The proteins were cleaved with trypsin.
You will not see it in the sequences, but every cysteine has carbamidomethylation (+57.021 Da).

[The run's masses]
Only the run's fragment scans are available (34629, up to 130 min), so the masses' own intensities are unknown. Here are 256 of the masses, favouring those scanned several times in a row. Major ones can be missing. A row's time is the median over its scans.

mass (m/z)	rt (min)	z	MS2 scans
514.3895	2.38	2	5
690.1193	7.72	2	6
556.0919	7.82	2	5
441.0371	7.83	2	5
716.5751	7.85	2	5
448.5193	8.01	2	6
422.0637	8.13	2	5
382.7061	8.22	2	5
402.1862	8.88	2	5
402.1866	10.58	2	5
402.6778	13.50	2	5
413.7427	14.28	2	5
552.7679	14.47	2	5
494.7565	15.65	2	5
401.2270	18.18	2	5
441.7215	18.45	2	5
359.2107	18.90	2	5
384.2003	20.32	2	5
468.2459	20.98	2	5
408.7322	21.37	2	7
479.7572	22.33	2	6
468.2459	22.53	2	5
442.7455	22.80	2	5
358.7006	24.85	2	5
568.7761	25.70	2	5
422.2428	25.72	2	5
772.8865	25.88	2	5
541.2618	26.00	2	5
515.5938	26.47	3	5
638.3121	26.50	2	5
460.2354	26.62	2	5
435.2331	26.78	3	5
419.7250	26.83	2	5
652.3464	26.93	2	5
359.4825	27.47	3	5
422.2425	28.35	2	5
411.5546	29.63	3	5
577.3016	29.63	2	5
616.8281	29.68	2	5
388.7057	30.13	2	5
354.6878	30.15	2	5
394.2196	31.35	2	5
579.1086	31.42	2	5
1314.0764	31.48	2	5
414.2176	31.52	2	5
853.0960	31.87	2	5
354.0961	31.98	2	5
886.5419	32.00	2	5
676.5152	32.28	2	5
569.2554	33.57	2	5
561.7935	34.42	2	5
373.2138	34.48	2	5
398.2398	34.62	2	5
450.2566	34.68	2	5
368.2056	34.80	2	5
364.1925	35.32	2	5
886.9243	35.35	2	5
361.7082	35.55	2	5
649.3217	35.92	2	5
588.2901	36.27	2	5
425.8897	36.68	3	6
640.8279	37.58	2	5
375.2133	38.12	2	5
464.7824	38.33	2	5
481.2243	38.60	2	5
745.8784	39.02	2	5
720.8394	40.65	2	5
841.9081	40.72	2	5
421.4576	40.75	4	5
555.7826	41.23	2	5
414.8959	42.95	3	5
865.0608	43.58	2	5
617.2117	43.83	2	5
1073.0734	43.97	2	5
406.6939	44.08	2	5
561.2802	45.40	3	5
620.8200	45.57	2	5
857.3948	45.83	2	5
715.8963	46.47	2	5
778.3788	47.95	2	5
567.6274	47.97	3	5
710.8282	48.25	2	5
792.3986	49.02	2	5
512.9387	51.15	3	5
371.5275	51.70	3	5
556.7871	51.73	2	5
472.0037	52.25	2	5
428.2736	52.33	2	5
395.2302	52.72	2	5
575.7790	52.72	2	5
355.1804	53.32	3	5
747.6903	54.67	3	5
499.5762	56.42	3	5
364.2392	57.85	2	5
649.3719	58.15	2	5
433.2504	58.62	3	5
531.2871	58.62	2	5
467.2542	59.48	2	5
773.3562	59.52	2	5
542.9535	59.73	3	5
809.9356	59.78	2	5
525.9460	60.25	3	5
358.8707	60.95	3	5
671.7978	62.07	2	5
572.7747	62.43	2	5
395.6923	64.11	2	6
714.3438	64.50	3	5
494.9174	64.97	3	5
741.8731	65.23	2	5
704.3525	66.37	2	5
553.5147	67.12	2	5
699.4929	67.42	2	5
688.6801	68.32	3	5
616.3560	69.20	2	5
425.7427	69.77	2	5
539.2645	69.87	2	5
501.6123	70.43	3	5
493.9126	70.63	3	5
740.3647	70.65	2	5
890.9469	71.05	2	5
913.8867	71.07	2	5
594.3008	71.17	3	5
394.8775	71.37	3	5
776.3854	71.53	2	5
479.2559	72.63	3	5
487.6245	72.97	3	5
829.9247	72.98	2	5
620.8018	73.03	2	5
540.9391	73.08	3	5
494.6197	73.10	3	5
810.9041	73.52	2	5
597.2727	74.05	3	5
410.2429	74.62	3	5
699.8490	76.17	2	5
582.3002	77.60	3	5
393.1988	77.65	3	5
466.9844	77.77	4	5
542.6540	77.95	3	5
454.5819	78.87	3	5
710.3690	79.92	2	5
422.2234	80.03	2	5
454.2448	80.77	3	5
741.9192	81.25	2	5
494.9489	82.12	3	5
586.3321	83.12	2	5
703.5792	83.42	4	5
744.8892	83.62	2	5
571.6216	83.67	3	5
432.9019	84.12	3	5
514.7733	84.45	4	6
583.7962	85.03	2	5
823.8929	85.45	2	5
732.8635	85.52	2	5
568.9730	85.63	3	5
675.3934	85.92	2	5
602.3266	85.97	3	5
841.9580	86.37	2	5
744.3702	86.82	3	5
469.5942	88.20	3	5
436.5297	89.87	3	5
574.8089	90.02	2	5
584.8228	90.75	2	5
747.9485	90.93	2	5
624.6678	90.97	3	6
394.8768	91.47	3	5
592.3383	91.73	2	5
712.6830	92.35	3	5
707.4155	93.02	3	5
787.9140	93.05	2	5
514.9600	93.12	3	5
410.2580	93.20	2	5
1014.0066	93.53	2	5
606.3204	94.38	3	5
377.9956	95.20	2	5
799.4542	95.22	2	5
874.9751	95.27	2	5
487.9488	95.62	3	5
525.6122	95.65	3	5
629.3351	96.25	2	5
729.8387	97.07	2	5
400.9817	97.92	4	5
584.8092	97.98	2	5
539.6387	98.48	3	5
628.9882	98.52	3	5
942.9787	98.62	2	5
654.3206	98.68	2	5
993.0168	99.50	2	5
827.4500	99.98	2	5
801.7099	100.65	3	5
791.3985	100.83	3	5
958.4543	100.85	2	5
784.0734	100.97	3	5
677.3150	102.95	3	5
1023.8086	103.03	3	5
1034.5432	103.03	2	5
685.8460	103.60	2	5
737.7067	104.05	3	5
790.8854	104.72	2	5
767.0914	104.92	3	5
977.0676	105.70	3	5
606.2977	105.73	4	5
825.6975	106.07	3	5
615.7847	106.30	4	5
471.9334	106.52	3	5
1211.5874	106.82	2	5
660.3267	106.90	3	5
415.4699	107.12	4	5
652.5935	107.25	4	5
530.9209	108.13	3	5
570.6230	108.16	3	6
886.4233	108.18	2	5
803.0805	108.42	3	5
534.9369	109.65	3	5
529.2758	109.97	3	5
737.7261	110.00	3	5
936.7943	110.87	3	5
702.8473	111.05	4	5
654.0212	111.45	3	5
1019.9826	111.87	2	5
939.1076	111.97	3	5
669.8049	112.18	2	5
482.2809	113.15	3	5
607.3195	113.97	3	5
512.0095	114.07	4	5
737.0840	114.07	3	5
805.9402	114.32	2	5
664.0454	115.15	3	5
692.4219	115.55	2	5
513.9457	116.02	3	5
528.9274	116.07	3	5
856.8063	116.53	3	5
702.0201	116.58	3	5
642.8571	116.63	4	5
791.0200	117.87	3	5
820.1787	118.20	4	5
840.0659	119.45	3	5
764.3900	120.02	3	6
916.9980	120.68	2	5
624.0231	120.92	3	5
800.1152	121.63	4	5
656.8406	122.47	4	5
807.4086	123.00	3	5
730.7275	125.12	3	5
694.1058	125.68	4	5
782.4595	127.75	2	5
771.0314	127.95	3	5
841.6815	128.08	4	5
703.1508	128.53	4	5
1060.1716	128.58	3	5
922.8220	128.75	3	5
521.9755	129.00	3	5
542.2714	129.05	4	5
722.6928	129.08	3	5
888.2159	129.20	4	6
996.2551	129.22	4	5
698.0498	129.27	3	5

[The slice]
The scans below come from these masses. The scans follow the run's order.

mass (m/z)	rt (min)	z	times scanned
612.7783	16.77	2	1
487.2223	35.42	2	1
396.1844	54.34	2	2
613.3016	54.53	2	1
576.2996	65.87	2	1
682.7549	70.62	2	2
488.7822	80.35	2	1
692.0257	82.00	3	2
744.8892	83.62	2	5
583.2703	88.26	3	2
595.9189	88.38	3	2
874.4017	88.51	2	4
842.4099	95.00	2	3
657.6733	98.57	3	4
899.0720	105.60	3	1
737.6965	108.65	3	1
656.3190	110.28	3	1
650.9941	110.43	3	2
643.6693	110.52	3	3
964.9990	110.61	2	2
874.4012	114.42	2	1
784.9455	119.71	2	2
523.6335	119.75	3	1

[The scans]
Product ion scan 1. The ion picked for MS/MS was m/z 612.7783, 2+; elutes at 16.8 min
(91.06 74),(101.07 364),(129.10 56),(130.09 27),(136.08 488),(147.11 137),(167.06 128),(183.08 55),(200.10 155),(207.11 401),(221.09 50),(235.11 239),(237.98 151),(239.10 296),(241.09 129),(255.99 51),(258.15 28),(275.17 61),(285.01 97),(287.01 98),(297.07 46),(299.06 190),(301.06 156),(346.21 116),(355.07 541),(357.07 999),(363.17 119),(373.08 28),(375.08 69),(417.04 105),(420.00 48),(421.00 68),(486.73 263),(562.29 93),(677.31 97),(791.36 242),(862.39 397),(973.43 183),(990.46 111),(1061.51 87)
Peak annotations: {"147.11": "y1 +K", "275.17": "y2 +Q", "346.21": "y3 +A", "562.29": "y5 +SE", "677.31": "y6 +D", "791.36": "y7 +N", "862.39": "y8 +A", "990.46": "y9 +Q", "235.11": "b2 +YA", "363.17": "b3 +Q", "129.10": "y1-H2O", "130.09": "y1-NH3", "258.15": "y2-NH3", "973.43": "y9-NH3", "486.73": "y9-H2O²⁺", "207.11": "a2", "200.10": "internal AQ", "101.07": "imm Q", "136.08": "imm Y"}
Peptide matches:
#1 YAQANDSEAQK, 99%

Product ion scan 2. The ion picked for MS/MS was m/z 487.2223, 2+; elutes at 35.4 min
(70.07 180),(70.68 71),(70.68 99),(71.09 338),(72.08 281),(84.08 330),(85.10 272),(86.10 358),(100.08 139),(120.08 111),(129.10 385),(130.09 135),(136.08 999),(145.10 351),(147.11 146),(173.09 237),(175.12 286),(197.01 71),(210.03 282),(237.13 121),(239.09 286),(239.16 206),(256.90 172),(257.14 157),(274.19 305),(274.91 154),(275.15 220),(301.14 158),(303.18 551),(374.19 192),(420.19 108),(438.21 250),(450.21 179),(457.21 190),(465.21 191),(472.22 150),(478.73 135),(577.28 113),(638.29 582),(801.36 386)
Peak annotations: {"175.12": "y1 +R", "303.18": "y2 +Q", "638.29": "y5 +GYD", "801.36": "y6 +Y", "173.09": "b2 +AT", "145.10": "a2", "136.08": "imm Y"}
Peptide matches:
#1 ATYGYDQR, 99%

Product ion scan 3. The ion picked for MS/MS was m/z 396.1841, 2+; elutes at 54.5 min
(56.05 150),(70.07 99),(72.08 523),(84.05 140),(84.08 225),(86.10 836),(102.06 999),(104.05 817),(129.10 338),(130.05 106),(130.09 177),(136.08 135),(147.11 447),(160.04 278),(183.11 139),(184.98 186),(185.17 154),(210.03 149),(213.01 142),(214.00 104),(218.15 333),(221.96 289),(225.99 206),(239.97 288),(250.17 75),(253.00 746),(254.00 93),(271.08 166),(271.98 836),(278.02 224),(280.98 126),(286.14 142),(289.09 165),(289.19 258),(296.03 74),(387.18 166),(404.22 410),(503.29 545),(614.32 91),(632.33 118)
Peak annotations: no assignments
Peptide matches: no confident match

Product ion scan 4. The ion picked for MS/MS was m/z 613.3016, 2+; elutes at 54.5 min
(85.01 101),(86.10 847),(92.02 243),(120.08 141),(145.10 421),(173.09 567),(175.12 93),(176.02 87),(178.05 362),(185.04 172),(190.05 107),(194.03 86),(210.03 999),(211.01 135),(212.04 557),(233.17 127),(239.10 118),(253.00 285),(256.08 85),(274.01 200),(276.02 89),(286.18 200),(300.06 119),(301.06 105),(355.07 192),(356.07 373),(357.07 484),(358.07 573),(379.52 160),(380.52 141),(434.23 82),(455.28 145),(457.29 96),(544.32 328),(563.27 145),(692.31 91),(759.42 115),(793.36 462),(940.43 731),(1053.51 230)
Peak annotations: {"434.23": "y4", "563.27": "y5 +E", "692.31": "y6 +E", "793.36": "y7 +T", "940.43": "y8 +F", "1053.51": "y9 +I", "173.09": "b2 +TA", "286.18": "b3 +I", "145.10": "a2", "86.10": "imm L/I", "120.08": "imm F"}
Peptide matches:
#1 TAIFTEEGTEK, 99%

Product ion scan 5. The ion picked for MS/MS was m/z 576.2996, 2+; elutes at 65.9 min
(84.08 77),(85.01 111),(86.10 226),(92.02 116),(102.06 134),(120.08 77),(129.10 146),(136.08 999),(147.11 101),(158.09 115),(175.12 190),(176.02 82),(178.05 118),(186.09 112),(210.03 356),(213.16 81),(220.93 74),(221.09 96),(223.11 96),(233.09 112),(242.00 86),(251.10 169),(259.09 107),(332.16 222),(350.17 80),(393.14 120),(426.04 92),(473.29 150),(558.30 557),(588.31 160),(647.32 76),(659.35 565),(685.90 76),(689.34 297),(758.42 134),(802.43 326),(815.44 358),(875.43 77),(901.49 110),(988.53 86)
Peak annotations: {"175.12": "y1 +R", "558.30": "y5", "689.34": "y6 +M", "802.43": "y7 +L", "901.49": "y8 +V", "988.53": "y9 +S", "251.10": "b2 +YS", "350.17": "b3 +V", "158.09": "y1-NH3", "233.09": "b2-H2O", "332.16": "b3-H2O", "223.11": "a2", "213.16": "internal VL", "86.10": "imm L/I", "136.08": "imm Y"}
Peptide matches:
#1 YSVLMPNTAR, 99%

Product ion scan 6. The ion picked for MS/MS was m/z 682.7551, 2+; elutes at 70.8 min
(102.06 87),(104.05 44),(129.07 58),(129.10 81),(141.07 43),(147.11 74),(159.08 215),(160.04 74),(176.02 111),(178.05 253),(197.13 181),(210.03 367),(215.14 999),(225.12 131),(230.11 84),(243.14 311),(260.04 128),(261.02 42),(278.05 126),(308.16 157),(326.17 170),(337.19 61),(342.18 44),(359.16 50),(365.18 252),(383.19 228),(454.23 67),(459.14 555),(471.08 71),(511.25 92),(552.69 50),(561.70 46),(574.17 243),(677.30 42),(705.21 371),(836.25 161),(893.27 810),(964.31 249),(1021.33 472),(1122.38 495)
Peak annotations: no assignments
Peptide matches: no confident match

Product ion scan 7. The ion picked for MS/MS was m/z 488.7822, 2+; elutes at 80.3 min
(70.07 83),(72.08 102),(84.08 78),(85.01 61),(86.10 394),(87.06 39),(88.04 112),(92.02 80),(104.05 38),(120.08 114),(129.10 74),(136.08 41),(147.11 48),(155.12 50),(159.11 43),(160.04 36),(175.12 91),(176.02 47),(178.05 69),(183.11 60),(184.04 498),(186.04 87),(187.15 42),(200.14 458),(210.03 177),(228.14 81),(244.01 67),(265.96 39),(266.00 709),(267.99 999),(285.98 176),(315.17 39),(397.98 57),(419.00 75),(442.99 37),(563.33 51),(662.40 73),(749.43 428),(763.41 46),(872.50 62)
Peak annotations: {"175.12": "y1 +R", "563.33": "y4 +QIF", "662.40": "y5 +V", "749.43": "y6 +S", "228.14": "b2 +NI", "315.17": "b3 +S", "87.06": "a1", "200.14": "a2", "72.08": "imm V", "86.10": "imm L/I", "120.08": "imm F"}
Peptide matches:
#1 NISVQIFR, 98%

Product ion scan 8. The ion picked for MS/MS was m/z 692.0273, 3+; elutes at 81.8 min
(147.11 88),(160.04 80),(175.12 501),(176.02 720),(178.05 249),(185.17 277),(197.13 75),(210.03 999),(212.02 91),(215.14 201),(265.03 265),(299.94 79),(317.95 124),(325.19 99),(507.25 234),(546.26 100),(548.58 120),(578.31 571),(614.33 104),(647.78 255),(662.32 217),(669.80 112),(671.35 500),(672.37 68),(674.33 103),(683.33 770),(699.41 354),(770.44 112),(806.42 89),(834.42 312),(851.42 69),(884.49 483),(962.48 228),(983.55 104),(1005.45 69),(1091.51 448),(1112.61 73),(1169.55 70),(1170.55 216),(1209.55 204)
Peak annotations: {"147.11": "y1 +K", "699.41": "y6", "770.44": "y7 +A", "884.49": "y8 +N", "983.55": "y9 +V", "1112.61": "y10 +E", "614.33": "b5", "671.35": "b6 +G", "834.42": "b7 +Y", "962.48": "b8 +Q", "1091.51": "b9 +E", "546.26": "b9²⁺", "806.42": "a7", "325.19": "internal PQV"}
Peptide matches:
#1 RLDTQGYQEVNAPQVLDK, 99%

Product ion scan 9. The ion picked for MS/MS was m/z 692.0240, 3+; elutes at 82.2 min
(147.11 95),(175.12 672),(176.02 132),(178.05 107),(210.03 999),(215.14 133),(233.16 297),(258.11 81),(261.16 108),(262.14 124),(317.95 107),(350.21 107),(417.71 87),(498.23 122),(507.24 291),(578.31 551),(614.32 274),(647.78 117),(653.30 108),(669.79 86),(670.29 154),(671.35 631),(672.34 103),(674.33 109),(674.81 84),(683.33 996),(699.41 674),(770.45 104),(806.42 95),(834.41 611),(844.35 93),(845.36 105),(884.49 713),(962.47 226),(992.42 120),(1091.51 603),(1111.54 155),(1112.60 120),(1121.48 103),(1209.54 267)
The same precursor as scan 8 and at about the same time. The peaks in common include that scan's b7, b8, b9, y1, y6, y7, y8 and y10.
Peak annotations: {"147.11": "y1 +K", "262.14": "y2 +D", "699.41": "y6", "350.21": "y6²⁺", "770.45": "y7 +A", "884.49": "y8 +N", "1112.60": "y10 +EV", "614.32": "b5", "671.35": "b6 +G", "834.41": "b7 +Y", "417.71": "b7²⁺", "962.47": "b8 +Q", "1091.51": "b9 +E", "806.42": "a7", "258.11": "internal QE"}
Peptide matches:
#1 RLDTQGYQEVNAPQVLDK, 99%

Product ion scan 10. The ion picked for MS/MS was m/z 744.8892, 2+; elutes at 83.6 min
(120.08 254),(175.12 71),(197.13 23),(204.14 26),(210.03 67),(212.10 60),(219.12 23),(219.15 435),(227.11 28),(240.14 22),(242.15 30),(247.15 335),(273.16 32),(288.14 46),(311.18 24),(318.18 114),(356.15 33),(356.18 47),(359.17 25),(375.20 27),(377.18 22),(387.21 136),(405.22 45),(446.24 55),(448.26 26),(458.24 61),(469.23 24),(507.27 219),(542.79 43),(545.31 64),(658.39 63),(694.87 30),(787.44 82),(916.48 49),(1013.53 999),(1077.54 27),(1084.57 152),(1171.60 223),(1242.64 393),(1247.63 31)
Peak annotations: {"175.12": "y1 +R", "375.20": "y3 +AE", "446.24": "y4 +A", "545.31": "y5 +V", "658.39": "y6 +I", "787.44": "y7 +E", "916.48": "y8 +E", "1013.53": "y9 +P", "507.27": "y9²⁺", "1084.57": "y10 +A", "542.79": "y10²⁺", "1171.60": "y11 +S", "1242.64": "y12 +A", "247.15": "b2 +FV", "318.18": "b3 +A", "405.22": "b4 +S", "387.21": "b4-H2O", "458.24": "b5-H2O", "219.15": "a2", "227.11": "internal PE", "242.15": "internal VAA", "356.15": "internal PEE", "469.23": "internal PEEI", "120.08": "imm F"}
Peptide matches:
#1 FVASAPEEIVAAER, 99%

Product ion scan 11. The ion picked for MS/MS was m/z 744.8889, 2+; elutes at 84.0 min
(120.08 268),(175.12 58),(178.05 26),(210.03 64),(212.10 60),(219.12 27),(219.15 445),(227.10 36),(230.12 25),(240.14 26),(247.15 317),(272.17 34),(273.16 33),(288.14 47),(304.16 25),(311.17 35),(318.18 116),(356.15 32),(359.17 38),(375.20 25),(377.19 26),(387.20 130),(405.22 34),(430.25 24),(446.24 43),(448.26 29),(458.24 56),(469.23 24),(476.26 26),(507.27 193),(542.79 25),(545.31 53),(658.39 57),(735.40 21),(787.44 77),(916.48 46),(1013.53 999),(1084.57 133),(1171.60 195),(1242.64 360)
Same precursor as scan 10 and at about the same time. The peaks in common include scan 10's y7, y8, y9, y9²⁺, y10, y10²⁺, y11 and y12.
Peak annotations: {"175.12": "y1 +R", "304.16": "y2 +E", "375.20": "y3 +A", "446.24": "y4 +A", "545.31": "y5 +V", "658.39": "y6 +I", "787.44": "y7 +E", "916.48": "y8 +E", "1013.53": "y9 +P", "507.27": "y9²⁺", "1084.57": "y10 +A", "542.79": "y10²⁺", "1171.60": "y11 +S", "1242.64": "y12 +A", "247.15": "b2 +FV", "318.18": "b3 +A", "405.22": "b4 +S", "476.26": "b5 +A", "387.20": "b4-H2O", "458.24": "b5-H2O", "219.15": "a2", "448.26": "a5", "212.10": "internal ASA-H2O", "227.10": "internal PE", "230.12": "internal ASA", "356.15": "internal PEE", "469.23": "internal PEEI", "120.08": "imm F"}
Peptide matches:
#1 FVASAPEEIVAAER, 99%

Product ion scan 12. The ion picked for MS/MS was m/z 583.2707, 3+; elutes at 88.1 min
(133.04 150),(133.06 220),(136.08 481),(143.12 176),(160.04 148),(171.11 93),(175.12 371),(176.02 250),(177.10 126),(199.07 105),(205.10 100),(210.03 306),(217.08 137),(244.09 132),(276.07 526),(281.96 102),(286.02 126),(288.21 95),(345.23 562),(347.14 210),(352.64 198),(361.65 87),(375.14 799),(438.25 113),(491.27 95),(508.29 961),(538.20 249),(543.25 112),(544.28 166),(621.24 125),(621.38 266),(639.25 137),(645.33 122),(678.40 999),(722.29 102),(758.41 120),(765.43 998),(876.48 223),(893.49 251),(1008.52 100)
Peak annotations: {"175.12": "y1 +R", "288.21": "y2 +I", "345.23": "y3 +G", "508.29": "y4 +Y", "621.38": "y5 +L", "678.40": "y6 +G", "765.43": "y7 +S", "893.49": "y8 +Q", "1008.52": "y9 +D", "276.07": "b2 +CD", "375.14": "b3 +V", "538.20": "b4 +Y", "639.25": "b5 +T", "491.27": "y4-NH3", "438.25": "y8-H2O²⁺", "621.24": "b5-H2O", "722.29": "b6-H2O", "133.04": "a1", "347.14": "a3", "143.12": "internal GL-CO", "171.11": "internal GL", "199.07": "internal TD-H2O", "217.08": "internal TD", "244.09": "internal DQ", "136.08": "imm Y"}
Peptide matches:
#1 CDVYTTDQSGLYGIR, 99%

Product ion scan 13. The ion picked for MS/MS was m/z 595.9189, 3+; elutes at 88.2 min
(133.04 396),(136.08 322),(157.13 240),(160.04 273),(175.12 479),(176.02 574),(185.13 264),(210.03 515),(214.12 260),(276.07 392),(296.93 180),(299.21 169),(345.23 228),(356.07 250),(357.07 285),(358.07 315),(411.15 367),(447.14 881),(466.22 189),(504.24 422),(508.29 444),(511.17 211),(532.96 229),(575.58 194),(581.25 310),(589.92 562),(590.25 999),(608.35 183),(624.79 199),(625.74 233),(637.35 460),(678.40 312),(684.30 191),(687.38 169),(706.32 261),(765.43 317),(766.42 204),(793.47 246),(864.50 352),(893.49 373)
Against scan 12, the neutral mass is about 37.94 Da heavier. Recurring here: scan 12's b2, y1, y3, y4, y6, y7 and y8.
Peak annotations: {"175.12": "y1 +R", "345.23": "y3 +GI", "508.29": "y4 +Y", "678.40": "y6 +GL", "765.43": "y7 +S", "893.49": "y8 +Q", "624.79": "y11²⁺ +TTD[Cation:Ca]", "706.32": "y12²⁺ +Y", "504.24": "y13³⁺ +V", "276.07": "b2 +CD", "133.04": "a1", "589.92": "parent-H2O³⁺", "590.25": "parent-NH3³⁺", "136.08": "imm Y"}
Peptide matches:
#1 CDVYTTDQSGLYGIR with a calcium ion in place of two protons (+37.947 Da); the site is not settled, 90%

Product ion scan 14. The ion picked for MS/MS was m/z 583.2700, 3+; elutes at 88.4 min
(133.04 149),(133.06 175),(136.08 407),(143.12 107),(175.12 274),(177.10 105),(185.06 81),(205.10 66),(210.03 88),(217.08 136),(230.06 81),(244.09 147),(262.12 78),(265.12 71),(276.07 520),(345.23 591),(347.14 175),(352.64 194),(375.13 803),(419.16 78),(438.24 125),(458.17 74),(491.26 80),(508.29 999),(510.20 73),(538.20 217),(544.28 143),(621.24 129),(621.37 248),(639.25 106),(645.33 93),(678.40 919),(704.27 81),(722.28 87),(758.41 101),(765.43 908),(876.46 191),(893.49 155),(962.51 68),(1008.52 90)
The same precursor as scan 12 and at about the same time. Recurring here: scan 12's y1, y3, y4, y5, y6, y7, y8 and y9.
Peak annotations: {"175.12": "y1 +R", "345.23": "y3 +GI", "508.29": "y4 +Y", "621.37": "y5 +L", "678.40": "y6 +G", "765.43": "y7 +S", "893.49": "y8 +Q", "1008.52": "y9 +D", "276.07": "b2 +CD", "375.13": "b3 +V", "538.20": "b4 +Y", "639.25": "b5 +T", "491.26": "y4-NH3", "876.46": "y8-NH3", "438.24": "y8-H2O²⁺", "621.24": "b5-H2O", "722.28": "b6-H2O", "133.04": "a1", "347.14": "a3", "510.20": "a4", "217.08": "internal TD", "244.09": "internal DQ", "265.12": "internal YT", "136.08": "imm Y"}
Peptide matches:
#1 CDVYTTDQSGLYGIR, 99%

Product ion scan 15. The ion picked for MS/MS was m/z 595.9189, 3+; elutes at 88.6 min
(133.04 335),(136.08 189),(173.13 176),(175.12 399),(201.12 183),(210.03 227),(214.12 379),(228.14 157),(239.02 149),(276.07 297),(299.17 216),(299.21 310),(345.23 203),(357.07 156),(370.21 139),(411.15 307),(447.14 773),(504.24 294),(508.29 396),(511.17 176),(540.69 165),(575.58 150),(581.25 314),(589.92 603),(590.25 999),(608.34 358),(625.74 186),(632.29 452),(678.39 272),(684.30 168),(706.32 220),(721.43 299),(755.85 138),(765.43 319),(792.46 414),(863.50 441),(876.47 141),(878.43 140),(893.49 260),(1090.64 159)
Same precursor as scan 13 and at about the same time. Recurring here: that scan's y1, y3, y4, y6, y7, y8, y12²⁺ and y13³⁺.
Peak annotations: {"175.12": "y1 +R", "345.23": "y3 +GI", "508.29": "y4 +Y", "678.39": "y6 +GL", "765.43": "y7 +S", "893.49": "y8 +Q", "706.32": "y12²⁺", "755.85": "y13²⁺ +V", "504.24": "y13³⁺", "276.07": "b2 +CD", "876.47": "y8-NH3", "133.04": "a1", "589.92": "parent-H2O³⁺", "590.25": "parent-NH3³⁺", "136.08": "imm Y"}
Peptide matches:
#1 CDVYTTDQSGLYGIR plus a calcium ion in place of two protons (+37.947 Da), site not determined, 90%

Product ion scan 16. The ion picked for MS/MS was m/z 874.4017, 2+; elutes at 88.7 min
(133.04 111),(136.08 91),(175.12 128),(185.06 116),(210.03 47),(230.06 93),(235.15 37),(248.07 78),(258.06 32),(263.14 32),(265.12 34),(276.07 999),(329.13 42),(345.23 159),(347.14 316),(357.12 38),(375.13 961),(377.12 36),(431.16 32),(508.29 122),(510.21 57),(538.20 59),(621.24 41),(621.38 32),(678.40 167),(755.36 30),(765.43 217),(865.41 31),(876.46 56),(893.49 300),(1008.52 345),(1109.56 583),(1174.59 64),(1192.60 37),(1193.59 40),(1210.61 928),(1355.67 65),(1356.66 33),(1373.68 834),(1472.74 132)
Same neutral mass as scan 14, at another charge and at about the same time. Shared peaks include that scan's y1, y3, y4, y5, y6, y7, y8 and y9.
Peak annotations: {"175.12": "y1 +R", "345.23": "y3 +GI", "508.29": "y4 +Y", "621.38": "y5 +L", "678.40": "y6 +G", "765.43": "y7 +S", "893.49": "y8 +Q", "1008.52": "y9 +D", "1109.56": "y10 +T", "1210.61": "y11 +T", "1373.68": "y12 +Y", "1472.74": "y13 +V", "276.07": "b2 +CD", "375.13": "b3 +V", "538.20": "b4 +Y", "876.46": "y8-NH3", "1192.60": "y11-H2O", "1193.59": "y11-NH3", "1355.67": "y12-H2O", "1356.66": "y12-NH3", "258.06": "b2-H2O", "357.12": "b3-H2O", "621.24": "b5-H2O", "133.04": "a1", "248.07": "a2", "347.14": "a3", "510.21": "a4", "235.15": "internal VY-CO", "263.14": "internal VY", "265.12": "internal YT", "136.08": "imm Y"}
Peptide matches:
#1 CDVYTTDQSGLYGIR, 99%

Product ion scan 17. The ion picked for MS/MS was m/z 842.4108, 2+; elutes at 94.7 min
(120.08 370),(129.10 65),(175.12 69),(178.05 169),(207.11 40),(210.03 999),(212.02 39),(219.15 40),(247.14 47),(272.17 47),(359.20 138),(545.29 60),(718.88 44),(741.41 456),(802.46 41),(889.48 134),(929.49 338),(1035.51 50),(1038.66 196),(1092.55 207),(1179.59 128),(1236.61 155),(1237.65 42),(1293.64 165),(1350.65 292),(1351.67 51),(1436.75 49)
Peak annotations: {"175.12": "y1 +R", "272.17": "y2 +P", "359.20": "y3 +S", "545.29": "y4 +W", "741.41": "y6 +PV", "929.49": "y8 +ST", "1092.55": "y9 +Y", "1179.59": "y10 +S", "1236.61": "y11 +G", "1293.64": "y12 +G", "1350.65": "y13 +G", "120.08": "imm F"}
Peptide matches:
#1 VSFGGGSYSTPVWSPR, 99%

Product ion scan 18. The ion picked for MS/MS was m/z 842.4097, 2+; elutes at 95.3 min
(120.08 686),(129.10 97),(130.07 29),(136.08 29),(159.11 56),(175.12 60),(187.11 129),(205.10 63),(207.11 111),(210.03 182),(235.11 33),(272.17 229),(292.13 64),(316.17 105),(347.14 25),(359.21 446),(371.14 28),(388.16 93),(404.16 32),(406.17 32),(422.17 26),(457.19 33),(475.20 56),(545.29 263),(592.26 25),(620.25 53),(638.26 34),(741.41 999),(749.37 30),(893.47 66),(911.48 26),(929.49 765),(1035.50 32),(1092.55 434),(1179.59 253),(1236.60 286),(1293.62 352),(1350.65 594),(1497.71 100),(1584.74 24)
The same precursor as scan 17. Shared peaks include scan 17's y4, y6, y8, y9, y10, y11, y12 and y13.
Peak annotations: {"175.12": "y1 +R", "272.17": "y2 +P", "359.21": "y3 +S", "545.29": "y4 +W", "741.41": "y6 +PV", "929.49": "y8 +ST", "1092.55": "y9 +Y", "1179.59": "y10 +S", "1236.60": "y11 +G", "1293.62": "y12 +G", "1350.65": "y13 +G", "1497.71": "y14 +F", "749.37": "y14²⁺", "1584.74": "y15 +S", "187.11": "b2 +VS", "911.48": "y8-H2O", "316.17": "b3-H2O", "159.11": "a2", "205.10": "internal FG", "207.11": "internal SF-CO", "235.11": "internal SF", "292.13": "internal SFG", "120.08": "imm F", "136.08": "imm Y"}
Peptide matches:
#1 VSFGGGSYSTPVWSPR, 99%

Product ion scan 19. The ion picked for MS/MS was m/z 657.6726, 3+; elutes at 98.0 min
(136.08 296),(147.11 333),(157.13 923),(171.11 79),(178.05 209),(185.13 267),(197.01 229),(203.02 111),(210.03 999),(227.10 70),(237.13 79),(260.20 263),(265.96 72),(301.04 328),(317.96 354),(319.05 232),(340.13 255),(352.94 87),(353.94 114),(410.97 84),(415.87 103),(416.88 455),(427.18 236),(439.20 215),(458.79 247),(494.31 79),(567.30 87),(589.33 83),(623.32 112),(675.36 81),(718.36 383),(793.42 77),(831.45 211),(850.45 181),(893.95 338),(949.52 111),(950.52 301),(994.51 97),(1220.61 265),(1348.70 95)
Peak annotations: {"147.11": "y1 +K", "260.20": "y2 +L", "589.33": "y5 +EAE", "718.36": "y6 +E", "831.45": "y7 +I", "994.51": "y8 +Y", "1220.61": "y10 +PE", "1348.70": "y11 +K", "893.95": "y15²⁺", "185.13": "b2 +AI", "623.32": "b6", "157.13": "a2", "227.10": "internal PE", "237.13": "internal HV", "340.13": "internal SDH", "439.20": "internal SDHV", "136.08": "imm Y"}
Peptide matches:
#1 AISDHVKPEYIEEAELK, 99%

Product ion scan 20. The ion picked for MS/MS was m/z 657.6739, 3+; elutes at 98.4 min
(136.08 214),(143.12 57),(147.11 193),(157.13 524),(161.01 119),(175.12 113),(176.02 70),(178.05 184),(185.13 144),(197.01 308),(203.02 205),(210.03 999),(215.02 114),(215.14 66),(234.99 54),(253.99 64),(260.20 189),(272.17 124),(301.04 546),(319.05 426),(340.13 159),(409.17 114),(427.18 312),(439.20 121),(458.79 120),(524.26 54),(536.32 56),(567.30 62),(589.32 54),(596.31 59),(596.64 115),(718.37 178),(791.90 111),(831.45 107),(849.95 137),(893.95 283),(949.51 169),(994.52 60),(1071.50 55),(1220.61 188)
Same precursor as scan 19 and at about the same time. The peaks in common include that scan's y1, y2, y5, y6, y7, y8, y10 and y15²⁺.
Peak annotations: {"147.11": "y1 +K", "260.20": "y2 +L", "589.32": "y5 +EAE", "718.37": "y6 +E", "831.45": "y7 +I", "994.52": "y8 +Y", "1220.61": "y10 +PE", "893.95": "y15²⁺", "185.13": "b2 +AI", "791.90": "b14²⁺", "157.13": "a2", "340.13": "internal SDH", "439.20": "internal SDHV", "136.08": "imm Y"}
Peptide matches:
#1 AISDHVKPEYIEEAELK, 99%

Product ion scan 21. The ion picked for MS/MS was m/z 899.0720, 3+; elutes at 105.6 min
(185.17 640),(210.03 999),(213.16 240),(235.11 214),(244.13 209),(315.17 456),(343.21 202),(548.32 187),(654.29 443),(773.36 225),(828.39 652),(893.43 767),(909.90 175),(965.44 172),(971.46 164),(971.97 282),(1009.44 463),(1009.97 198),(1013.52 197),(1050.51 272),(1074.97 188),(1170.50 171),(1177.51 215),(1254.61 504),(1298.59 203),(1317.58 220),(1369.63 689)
Peak annotations: {"654.29": "y6", "1170.50": "y11", "1317.58": "y12 +F", "773.36": "y14²⁺ +VE", "909.90": "y17²⁺ +TGD", "1009.44": "y19²⁺ +AQ", "1074.97": "y20²⁺ +M", "213.16": "b2 +VI", "185.17": "a2"}
Peptide matches:
#1 VIEGFMAQTGDVEFGDTKDGYSGDR with an M+1 precursor, 90%

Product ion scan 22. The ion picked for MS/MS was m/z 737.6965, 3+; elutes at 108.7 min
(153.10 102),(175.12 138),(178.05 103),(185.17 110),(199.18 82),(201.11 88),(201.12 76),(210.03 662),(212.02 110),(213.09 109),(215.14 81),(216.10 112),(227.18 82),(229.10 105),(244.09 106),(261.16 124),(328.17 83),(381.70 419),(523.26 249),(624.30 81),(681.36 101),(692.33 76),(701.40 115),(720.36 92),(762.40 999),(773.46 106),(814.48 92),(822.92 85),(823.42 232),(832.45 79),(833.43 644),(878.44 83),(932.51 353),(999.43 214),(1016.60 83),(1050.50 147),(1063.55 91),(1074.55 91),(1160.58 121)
Peak annotations: {"175.12": "y1 +R", "762.40": "y7", "381.70": "y7²⁺", "833.43": "y8 +A", "932.51": "y9 +V", "1063.55": "y10 +M", "1160.58": "y11 +P", "1050.50": "b9", "201.11": "internal PM-CO", "229.10": "internal PM", "328.17": "internal PMV"}
Peptide matches:
#1 EKWGLDASYPMVAPNYAAAR with an M+1 precursor, 90%

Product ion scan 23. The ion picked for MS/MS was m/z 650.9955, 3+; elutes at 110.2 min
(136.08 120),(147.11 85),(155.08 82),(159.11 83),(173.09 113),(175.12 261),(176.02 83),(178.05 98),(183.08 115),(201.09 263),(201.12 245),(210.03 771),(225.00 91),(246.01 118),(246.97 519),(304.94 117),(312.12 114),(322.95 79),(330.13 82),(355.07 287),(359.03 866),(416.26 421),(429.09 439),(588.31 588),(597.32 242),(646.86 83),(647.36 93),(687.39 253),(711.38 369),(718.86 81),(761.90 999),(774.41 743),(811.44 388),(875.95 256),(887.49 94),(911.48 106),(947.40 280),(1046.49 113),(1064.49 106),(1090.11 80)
Peak annotations: no assignments
Peptide matches: not identified

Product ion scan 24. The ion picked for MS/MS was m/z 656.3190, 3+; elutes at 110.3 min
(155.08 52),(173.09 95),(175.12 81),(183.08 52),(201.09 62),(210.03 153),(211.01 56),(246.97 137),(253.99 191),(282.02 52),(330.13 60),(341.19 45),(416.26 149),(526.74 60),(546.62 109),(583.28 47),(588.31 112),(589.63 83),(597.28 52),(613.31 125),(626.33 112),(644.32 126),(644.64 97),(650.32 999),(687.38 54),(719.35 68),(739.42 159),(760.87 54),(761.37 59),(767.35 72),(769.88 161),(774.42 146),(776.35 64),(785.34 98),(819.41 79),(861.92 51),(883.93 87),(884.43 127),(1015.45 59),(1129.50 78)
Peak annotations: {"175.12": "y1 +R", "416.26": "y4 +GIA", "588.31": "y6 +GD", "687.38": "y7 +V", "774.42": "y8 +S", "719.35": "y14²⁺", "769.88": "y15²⁺ +T", "819.41": "y16²⁺ +V", "883.93": "y17²⁺ +E", "589.63": "y17³⁺", "613.31": "y18³⁺ +A", "201.09": "b2 +EA", "330.13": "b3 +E", "760.87": "y15-H2O²⁺", "761.37": "y15-NH3²⁺", "183.08": "b2-H2O", "173.09": "a2", "650.32": "parent-H2O³⁺", "884.43": "y17²⁺ 13C"}
Peptide matches:
#1 EAEVTEVGQVLSVGDGIAR, carrying a calcium ion in place of two protons (+37.947 Da) at an undetermined site, 90%

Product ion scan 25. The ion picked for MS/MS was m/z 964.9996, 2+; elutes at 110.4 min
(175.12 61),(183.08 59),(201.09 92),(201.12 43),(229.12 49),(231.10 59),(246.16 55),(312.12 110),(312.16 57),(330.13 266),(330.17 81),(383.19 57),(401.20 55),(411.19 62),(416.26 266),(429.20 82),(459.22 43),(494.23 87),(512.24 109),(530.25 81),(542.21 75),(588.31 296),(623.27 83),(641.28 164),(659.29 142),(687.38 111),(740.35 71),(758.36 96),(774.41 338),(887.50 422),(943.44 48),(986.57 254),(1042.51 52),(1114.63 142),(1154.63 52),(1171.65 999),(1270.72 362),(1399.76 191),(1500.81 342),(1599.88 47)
Relative to scan 24, this peptide measures about 37.95 Da lighter. Shared peaks include that scan's b2, b3, y1, y4, y6, y7 and y8.
Peak annotations: {"175.12": "y1 +R", "246.16": "y2 +A", "416.26": "y4 +GI", "588.31": "y6 +GD", "687.38": "y7 +V", "774.41": "y8 +S", "887.50": "y9 +L", "986.57": "y10 +V", "1114.63": "y11 +Q", "1171.65": "y12 +G", "1270.72": "y13 +V", "1399.76": "y14 +E", "1500.81": "y15 +T", "1599.88": "y16 +V", "201.09": "b2 +EA", "330.13": "b3 +E", "429.20": "b4 +V", "530.25": "b5 +T", "659.29": "b6 +E", "758.36": "b7 +V", "943.44": "b9 +GQ", "1042.51": "b10 +V", "1154.63": "y12-NH3", "183.08": "b2-H2O", "312.12": "b3-H2O", "411.19": "b4-H2O", "512.24": "b5-H2O", "641.28": "b6-H2O", "740.35": "b7-H2O", "401.20": "a4", "201.12": "internal VT", "229.12": "internal EV", "231.10": "internal TE", "312.16": "internal EVT-H2O", "330.17": "internal EVT"}
Peptide matches:
#1 EAEVTEVGQVLSVGDGIAR, 99%

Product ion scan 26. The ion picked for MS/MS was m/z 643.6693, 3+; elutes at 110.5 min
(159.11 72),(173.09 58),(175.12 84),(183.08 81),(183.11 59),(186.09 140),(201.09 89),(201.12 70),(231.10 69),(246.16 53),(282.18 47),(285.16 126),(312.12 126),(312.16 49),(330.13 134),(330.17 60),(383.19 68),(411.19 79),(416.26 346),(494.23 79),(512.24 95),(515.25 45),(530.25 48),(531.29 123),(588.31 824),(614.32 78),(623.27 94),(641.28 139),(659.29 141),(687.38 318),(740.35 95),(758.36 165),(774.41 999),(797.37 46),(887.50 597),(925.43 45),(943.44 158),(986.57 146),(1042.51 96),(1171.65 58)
The same neutral mass as scan 25, in a different charge state and at about the same time. Shared peaks include scan 25's y2, y4, y6, y7, y8, y9, y10 and y12.
Peak annotations: {"175.12": "y1 +R", "246.16": "y2 +A", "416.26": "y4 +GI", "531.29": "y5 +D", "588.31": "y6 +G", "687.38": "y7 +V", "774.41": "y8 +S", "887.50": "y9 +L", "986.57": "y10 +V", "1171.65": "y12 +GQ", "201.09": "b2 +EA", "330.13": "b3 +E", "530.25": "b5 +VT", "659.29": "b6 +E", "758.36": "b7 +V", "943.44": "b9 +GQ", "1042.51": "b10 +V", "183.08": "b2-H2O", "312.12": "b3-H2O", "411.19": "b4-H2O", "512.24": "b5-H2O", "641.28": "b6-H2O", "740.35": "b7-H2O", "797.37": "b8-H2O", "925.43": "b9-H2O", "173.09": "a2", "183.11": "internal VT-H2O", "186.09": "internal GQ", "201.12": "internal VT", "231.10": "internal TE", "285.16": "internal VGQ", "312.16": "internal EVT-H2O", "330.17": "internal EVT"}
Peptide matches:
#1 EAEVTEVGQVLSVGDGIAR, 99%

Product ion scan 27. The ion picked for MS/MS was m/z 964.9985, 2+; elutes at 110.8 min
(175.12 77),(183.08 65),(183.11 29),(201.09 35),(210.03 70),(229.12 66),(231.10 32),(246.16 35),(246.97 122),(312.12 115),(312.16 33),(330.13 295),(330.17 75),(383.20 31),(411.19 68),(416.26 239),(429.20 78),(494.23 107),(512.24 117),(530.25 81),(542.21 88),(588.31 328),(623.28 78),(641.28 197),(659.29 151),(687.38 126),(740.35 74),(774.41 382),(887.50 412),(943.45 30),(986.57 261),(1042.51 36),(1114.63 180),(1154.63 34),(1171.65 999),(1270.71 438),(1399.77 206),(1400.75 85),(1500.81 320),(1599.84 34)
Same precursor as scan 25 and at about the same time. The peaks in common include scan 25's y8, y9, y10, y11, y12, y13, y14 and y15.
Peak annotations: {"175.12": "y1 +R", "246.16": "y2 +A", "416.26": "y4 +GI", "588.31": "y6 +GD", "687.38": "y7 +V", "774.41": "y8 +S", "887.50": "y9 +L", "986.57": "y10 +V", "1114.63": "y11 +Q", "1171.65": "y12 +G", "1270.71": "y13 +V", "1399.77": "y14 +E", "1500.81": "y15 +T", "201.09": "b2 +EA", "330.13": "b3 +E", "429.20": "b4 +V", "530.25": "b5 +T", "659.29": "b6 +E", "943.45": "b9 +VGQ", "1042.51": "b10 +V", "1154.63": "y12-NH3", "183.08": "b2-H2O", "312.12": "b3-H2O", "411.19": "b4-H2O", "512.24": "b5-H2O", "641.28": "b6-H2O", "740.35": "b7-H2O", "229.12": "internal EV", "231.10": "internal TE", "312.16": "internal EVT-H2O", "330.17": "internal EVT"}
Peptide matches:
#1 EAEVTEVGQVLSVGDGIAR, 99%

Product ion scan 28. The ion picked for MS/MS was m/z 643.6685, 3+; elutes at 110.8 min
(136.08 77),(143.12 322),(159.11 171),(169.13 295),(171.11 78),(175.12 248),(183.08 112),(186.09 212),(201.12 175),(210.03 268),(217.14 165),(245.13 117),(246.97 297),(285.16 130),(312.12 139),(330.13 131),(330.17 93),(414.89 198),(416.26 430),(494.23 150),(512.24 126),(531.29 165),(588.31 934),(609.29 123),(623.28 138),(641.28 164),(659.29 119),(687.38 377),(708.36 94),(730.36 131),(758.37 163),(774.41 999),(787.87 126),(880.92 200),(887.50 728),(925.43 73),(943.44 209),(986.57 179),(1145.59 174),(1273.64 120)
The same neutral mass as scan 25, in a different charge state and at about the same time. The peaks in common include that scan's b9, y1, y4, y6, y7, y8, y9 and y10.
Peak annotations: {"175.12": "y1 +R", "416.26": "y4 +GIA", "531.29": "y5 +D", "588.31": "y6 +G", "687.38": "y7 +V", "774.41": "y8 +S", "887.50": "y9 +L", "986.57": "y10 +V", "330.13": "b3 +EAE", "659.29": "b6 +VTE", "758.37": "b7 +V", "943.44": "b9 +GQ", "183.08": "b2-H2O", "312.12": "b3-H2O", "512.24": "b5-H2O", "641.28": "b6-H2O", "925.43": "b9-H2O", "730.36": "a7", "143.12": "internal GI-CO", "171.11": "internal GI", "186.09": "internal GQ", "201.12": "internal VT", "285.16": "internal VGQ", "330.17": "internal EVT"}
Peptide matches:
#1 EAEVTEVGQVLSVGDGIAR, 99%

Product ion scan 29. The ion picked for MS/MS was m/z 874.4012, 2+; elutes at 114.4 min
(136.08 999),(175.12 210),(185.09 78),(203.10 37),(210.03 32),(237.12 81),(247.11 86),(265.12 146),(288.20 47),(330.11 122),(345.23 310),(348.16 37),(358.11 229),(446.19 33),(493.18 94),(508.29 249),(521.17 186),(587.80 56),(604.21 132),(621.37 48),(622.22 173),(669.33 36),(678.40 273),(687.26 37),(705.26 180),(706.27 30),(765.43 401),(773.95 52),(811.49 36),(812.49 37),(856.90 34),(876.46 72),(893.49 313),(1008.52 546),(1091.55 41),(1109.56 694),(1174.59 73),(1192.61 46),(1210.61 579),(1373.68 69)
The same neutral mass as scan 14, at another charge, but 26 min later. Shared peaks include scan 14's y1, y3, y4, y5, y6, y7, y8 and y9.
Peak annotations: {"175.12": "y1 +R", "288.20": "y2 +I", "345.23": "y3 +G", "508.29": "y4 +Y", "621.37": "y5 +L", "678.40": "y6 +G", "765.43": "y7 +S", "893.49": "y8 +Q", "1008.52": "y9 +D", "1109.56": "y10 +T", "1210.61": "y11 +T", "1373.68": "y12 +Y", "876.46": "y8-NH3", "1091.55": "y10-H2O", "1192.61": "y11-H2O", "185.09": "internal TT-H2O", "203.10": "internal TT", "237.12": "internal YT-CO", "247.11": "internal YT-H2O", "265.12": "internal YT", "136.08": "imm Y"}
Peptide matches:
#1 CDVYTTDQSGLYGIR, 99%

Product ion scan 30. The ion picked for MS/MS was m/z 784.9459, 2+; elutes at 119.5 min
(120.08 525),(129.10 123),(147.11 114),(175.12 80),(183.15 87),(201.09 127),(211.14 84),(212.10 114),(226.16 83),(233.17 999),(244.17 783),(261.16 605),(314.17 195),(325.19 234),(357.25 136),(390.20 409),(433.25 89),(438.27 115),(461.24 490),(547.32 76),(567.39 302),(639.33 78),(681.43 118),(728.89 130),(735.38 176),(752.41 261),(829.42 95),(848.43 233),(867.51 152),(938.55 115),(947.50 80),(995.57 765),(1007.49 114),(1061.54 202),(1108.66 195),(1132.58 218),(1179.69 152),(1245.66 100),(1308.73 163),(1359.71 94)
Peak annotations: {"147.11": "y1 +K", "244.17": "y2 +P", "357.25": "y3 +L", "567.39": "y5 +PL", "681.43": "y6 +N", "867.51": "y7 +W", "938.55": "y8 +A", "995.57": "y9 +G", "1108.66": "y10 +I", "1179.69": "y11 +A", "1308.73": "y12 +E", "261.16": "b2 +FI", "390.20": "b3 +E", "461.24": "b4 +A", "129.10": "y1-H2O", "226.16": "y2-H2O", "233.17": "a2", "433.25": "a4", "201.09": "internal EA", "212.10": "internal NP", "314.17": "internal IEA", "120.08": "imm F"}
Peptide matches:
#1 FIEAIGAWNPLLPK, 99%
Probably co-isolated: LPNLANVWDVVSSR/2 at m/z 785.42, with y1 175.12, b2 211.14, b3 325.19, b4 438.27, y5 547.32, y7 848.43, y8 947.50, y9 1061.54, y10 1132.58, y11 1245.66

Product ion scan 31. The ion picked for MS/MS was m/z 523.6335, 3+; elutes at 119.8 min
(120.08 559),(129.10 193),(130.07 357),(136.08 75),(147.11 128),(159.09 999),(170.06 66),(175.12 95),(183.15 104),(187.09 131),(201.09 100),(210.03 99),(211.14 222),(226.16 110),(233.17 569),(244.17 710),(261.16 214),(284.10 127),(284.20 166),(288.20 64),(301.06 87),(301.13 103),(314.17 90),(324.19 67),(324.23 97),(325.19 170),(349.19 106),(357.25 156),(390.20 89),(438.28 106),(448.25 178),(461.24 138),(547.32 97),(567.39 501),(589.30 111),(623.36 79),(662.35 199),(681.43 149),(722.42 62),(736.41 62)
Same neutral mass as scan 30, in a different charge state and at about the same time. Shared peaks include that scan's b2, b3, b4, y1, y2, y3, y5 and y6.
Peak annotations: {"147.11": "y1 +K", "244.17": "y2 +P", "357.25": "y3 +L", "567.39": "y5 +PL", "284.20": "y5²⁺", "681.43": "y6 +N", "261.16": "b2 +FI", "390.20": "b3 +E", "461.24": "b4 +A", "129.10": "y1-H2O", "226.16": "y2-H2O", "233.17": "a2", "183.15": "internal PL-CO", "201.09": "internal EA", "211.14": "internal PL", "301.13": "internal WN", "314.17": "internal IEA", "324.23": "internal PLL", "325.19": "internal NPL", "438.28": "internal NPLL", "120.08": "imm F", "159.09": "imm W"}
Peptide matches:
#1 FIEAIGAWNPLLPK, 99%

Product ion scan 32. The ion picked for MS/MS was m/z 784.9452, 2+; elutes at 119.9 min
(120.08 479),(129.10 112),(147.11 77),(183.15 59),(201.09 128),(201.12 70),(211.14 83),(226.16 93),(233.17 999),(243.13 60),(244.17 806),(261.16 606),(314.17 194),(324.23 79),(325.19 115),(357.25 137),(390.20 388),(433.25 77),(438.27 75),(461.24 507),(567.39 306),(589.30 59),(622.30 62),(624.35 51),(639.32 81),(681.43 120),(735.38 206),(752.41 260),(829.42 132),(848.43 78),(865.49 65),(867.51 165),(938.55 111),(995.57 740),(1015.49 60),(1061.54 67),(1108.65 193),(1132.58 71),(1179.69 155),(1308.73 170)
Same precursor as scan 30 and at about the same time. Recurring here: scan 30's y5, y6, y7, y8, y9, y10, y11 and y12.
Peak annotations: {"147.11": "y1 +K", "244.17": "y2 +P", "357.25": "y3 +L", "567.39": "y5 +PL", "681.43": "y6 +N", "867.51": "y7 +W", "938.55": "y8 +A", "995.57": "y9 +G", "1108.65": "y10 +I", "1179.69": "y11 +A", "1308.73": "y12 +E", "261.16": "b2 +FI", "390.20": "b3 +E", "461.24": "b4 +A", "129.10": "y1-H2O", "226.16": "y2-H2O", "233.17": "a2", "433.25": "a4", "201.09": "internal EA", "243.13": "internal IE", "314.17": "internal IEA", "324.23": "internal PLL", "120.08": "imm F"}
Peptide matches:
#1 FIEAIGAWNPLLPK, 99%
Probably co-isolated: LPNLANVWDVVSSR/2 at m/z 785.42, with b2 211.14, b3 325.19, b4 438.27, y9 1061.54, y10 1132.58

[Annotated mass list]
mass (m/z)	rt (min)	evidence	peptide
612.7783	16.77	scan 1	YAQANDSEAQK
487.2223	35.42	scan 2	ATYGYDQR
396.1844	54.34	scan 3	unassigned
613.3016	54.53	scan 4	TAIFTEEGTEK
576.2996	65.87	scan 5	YSVLMPNTAR
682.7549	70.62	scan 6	unassigned
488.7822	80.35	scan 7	NISVQIFR
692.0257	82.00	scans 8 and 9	RLDTQGYQEVNAPQVLDK
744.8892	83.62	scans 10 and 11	FVASAPEEIVAAER
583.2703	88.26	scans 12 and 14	CDVYTTDQSGLYGIR
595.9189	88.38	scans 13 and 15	CDVYTTDQSGLYGIR and a calcium ion in place of two protons (+37.947 Da), position not fixed by the fragments
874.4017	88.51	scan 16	CDVYTTDQSGLYGIR
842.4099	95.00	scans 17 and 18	VSFGGGSYSTPVWSPR
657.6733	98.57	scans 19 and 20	AISDHVKPEYIEEAELK
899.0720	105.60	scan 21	VIEGFMAQTGDVEFGDTKDGYSGDR with an M+1 precursor
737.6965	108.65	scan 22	EKWGLDASYPMVAPNYAAAR with an M+1 precursor
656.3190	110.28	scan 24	EAEVTEVGQVLSVGDGIAR plus a calcium ion in place of two protons (+37.947 Da), site not determined
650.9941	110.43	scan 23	unassigned
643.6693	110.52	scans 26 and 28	EAEVTEVGQVLSVGDGIAR
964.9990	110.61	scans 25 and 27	EAEVTEVGQVLSVGDGIAR
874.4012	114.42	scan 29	CDVYTTDQSGLYGIR
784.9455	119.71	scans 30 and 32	FIEAIGAWNPLLPK
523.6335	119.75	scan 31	FIEAIGAWNPLLPK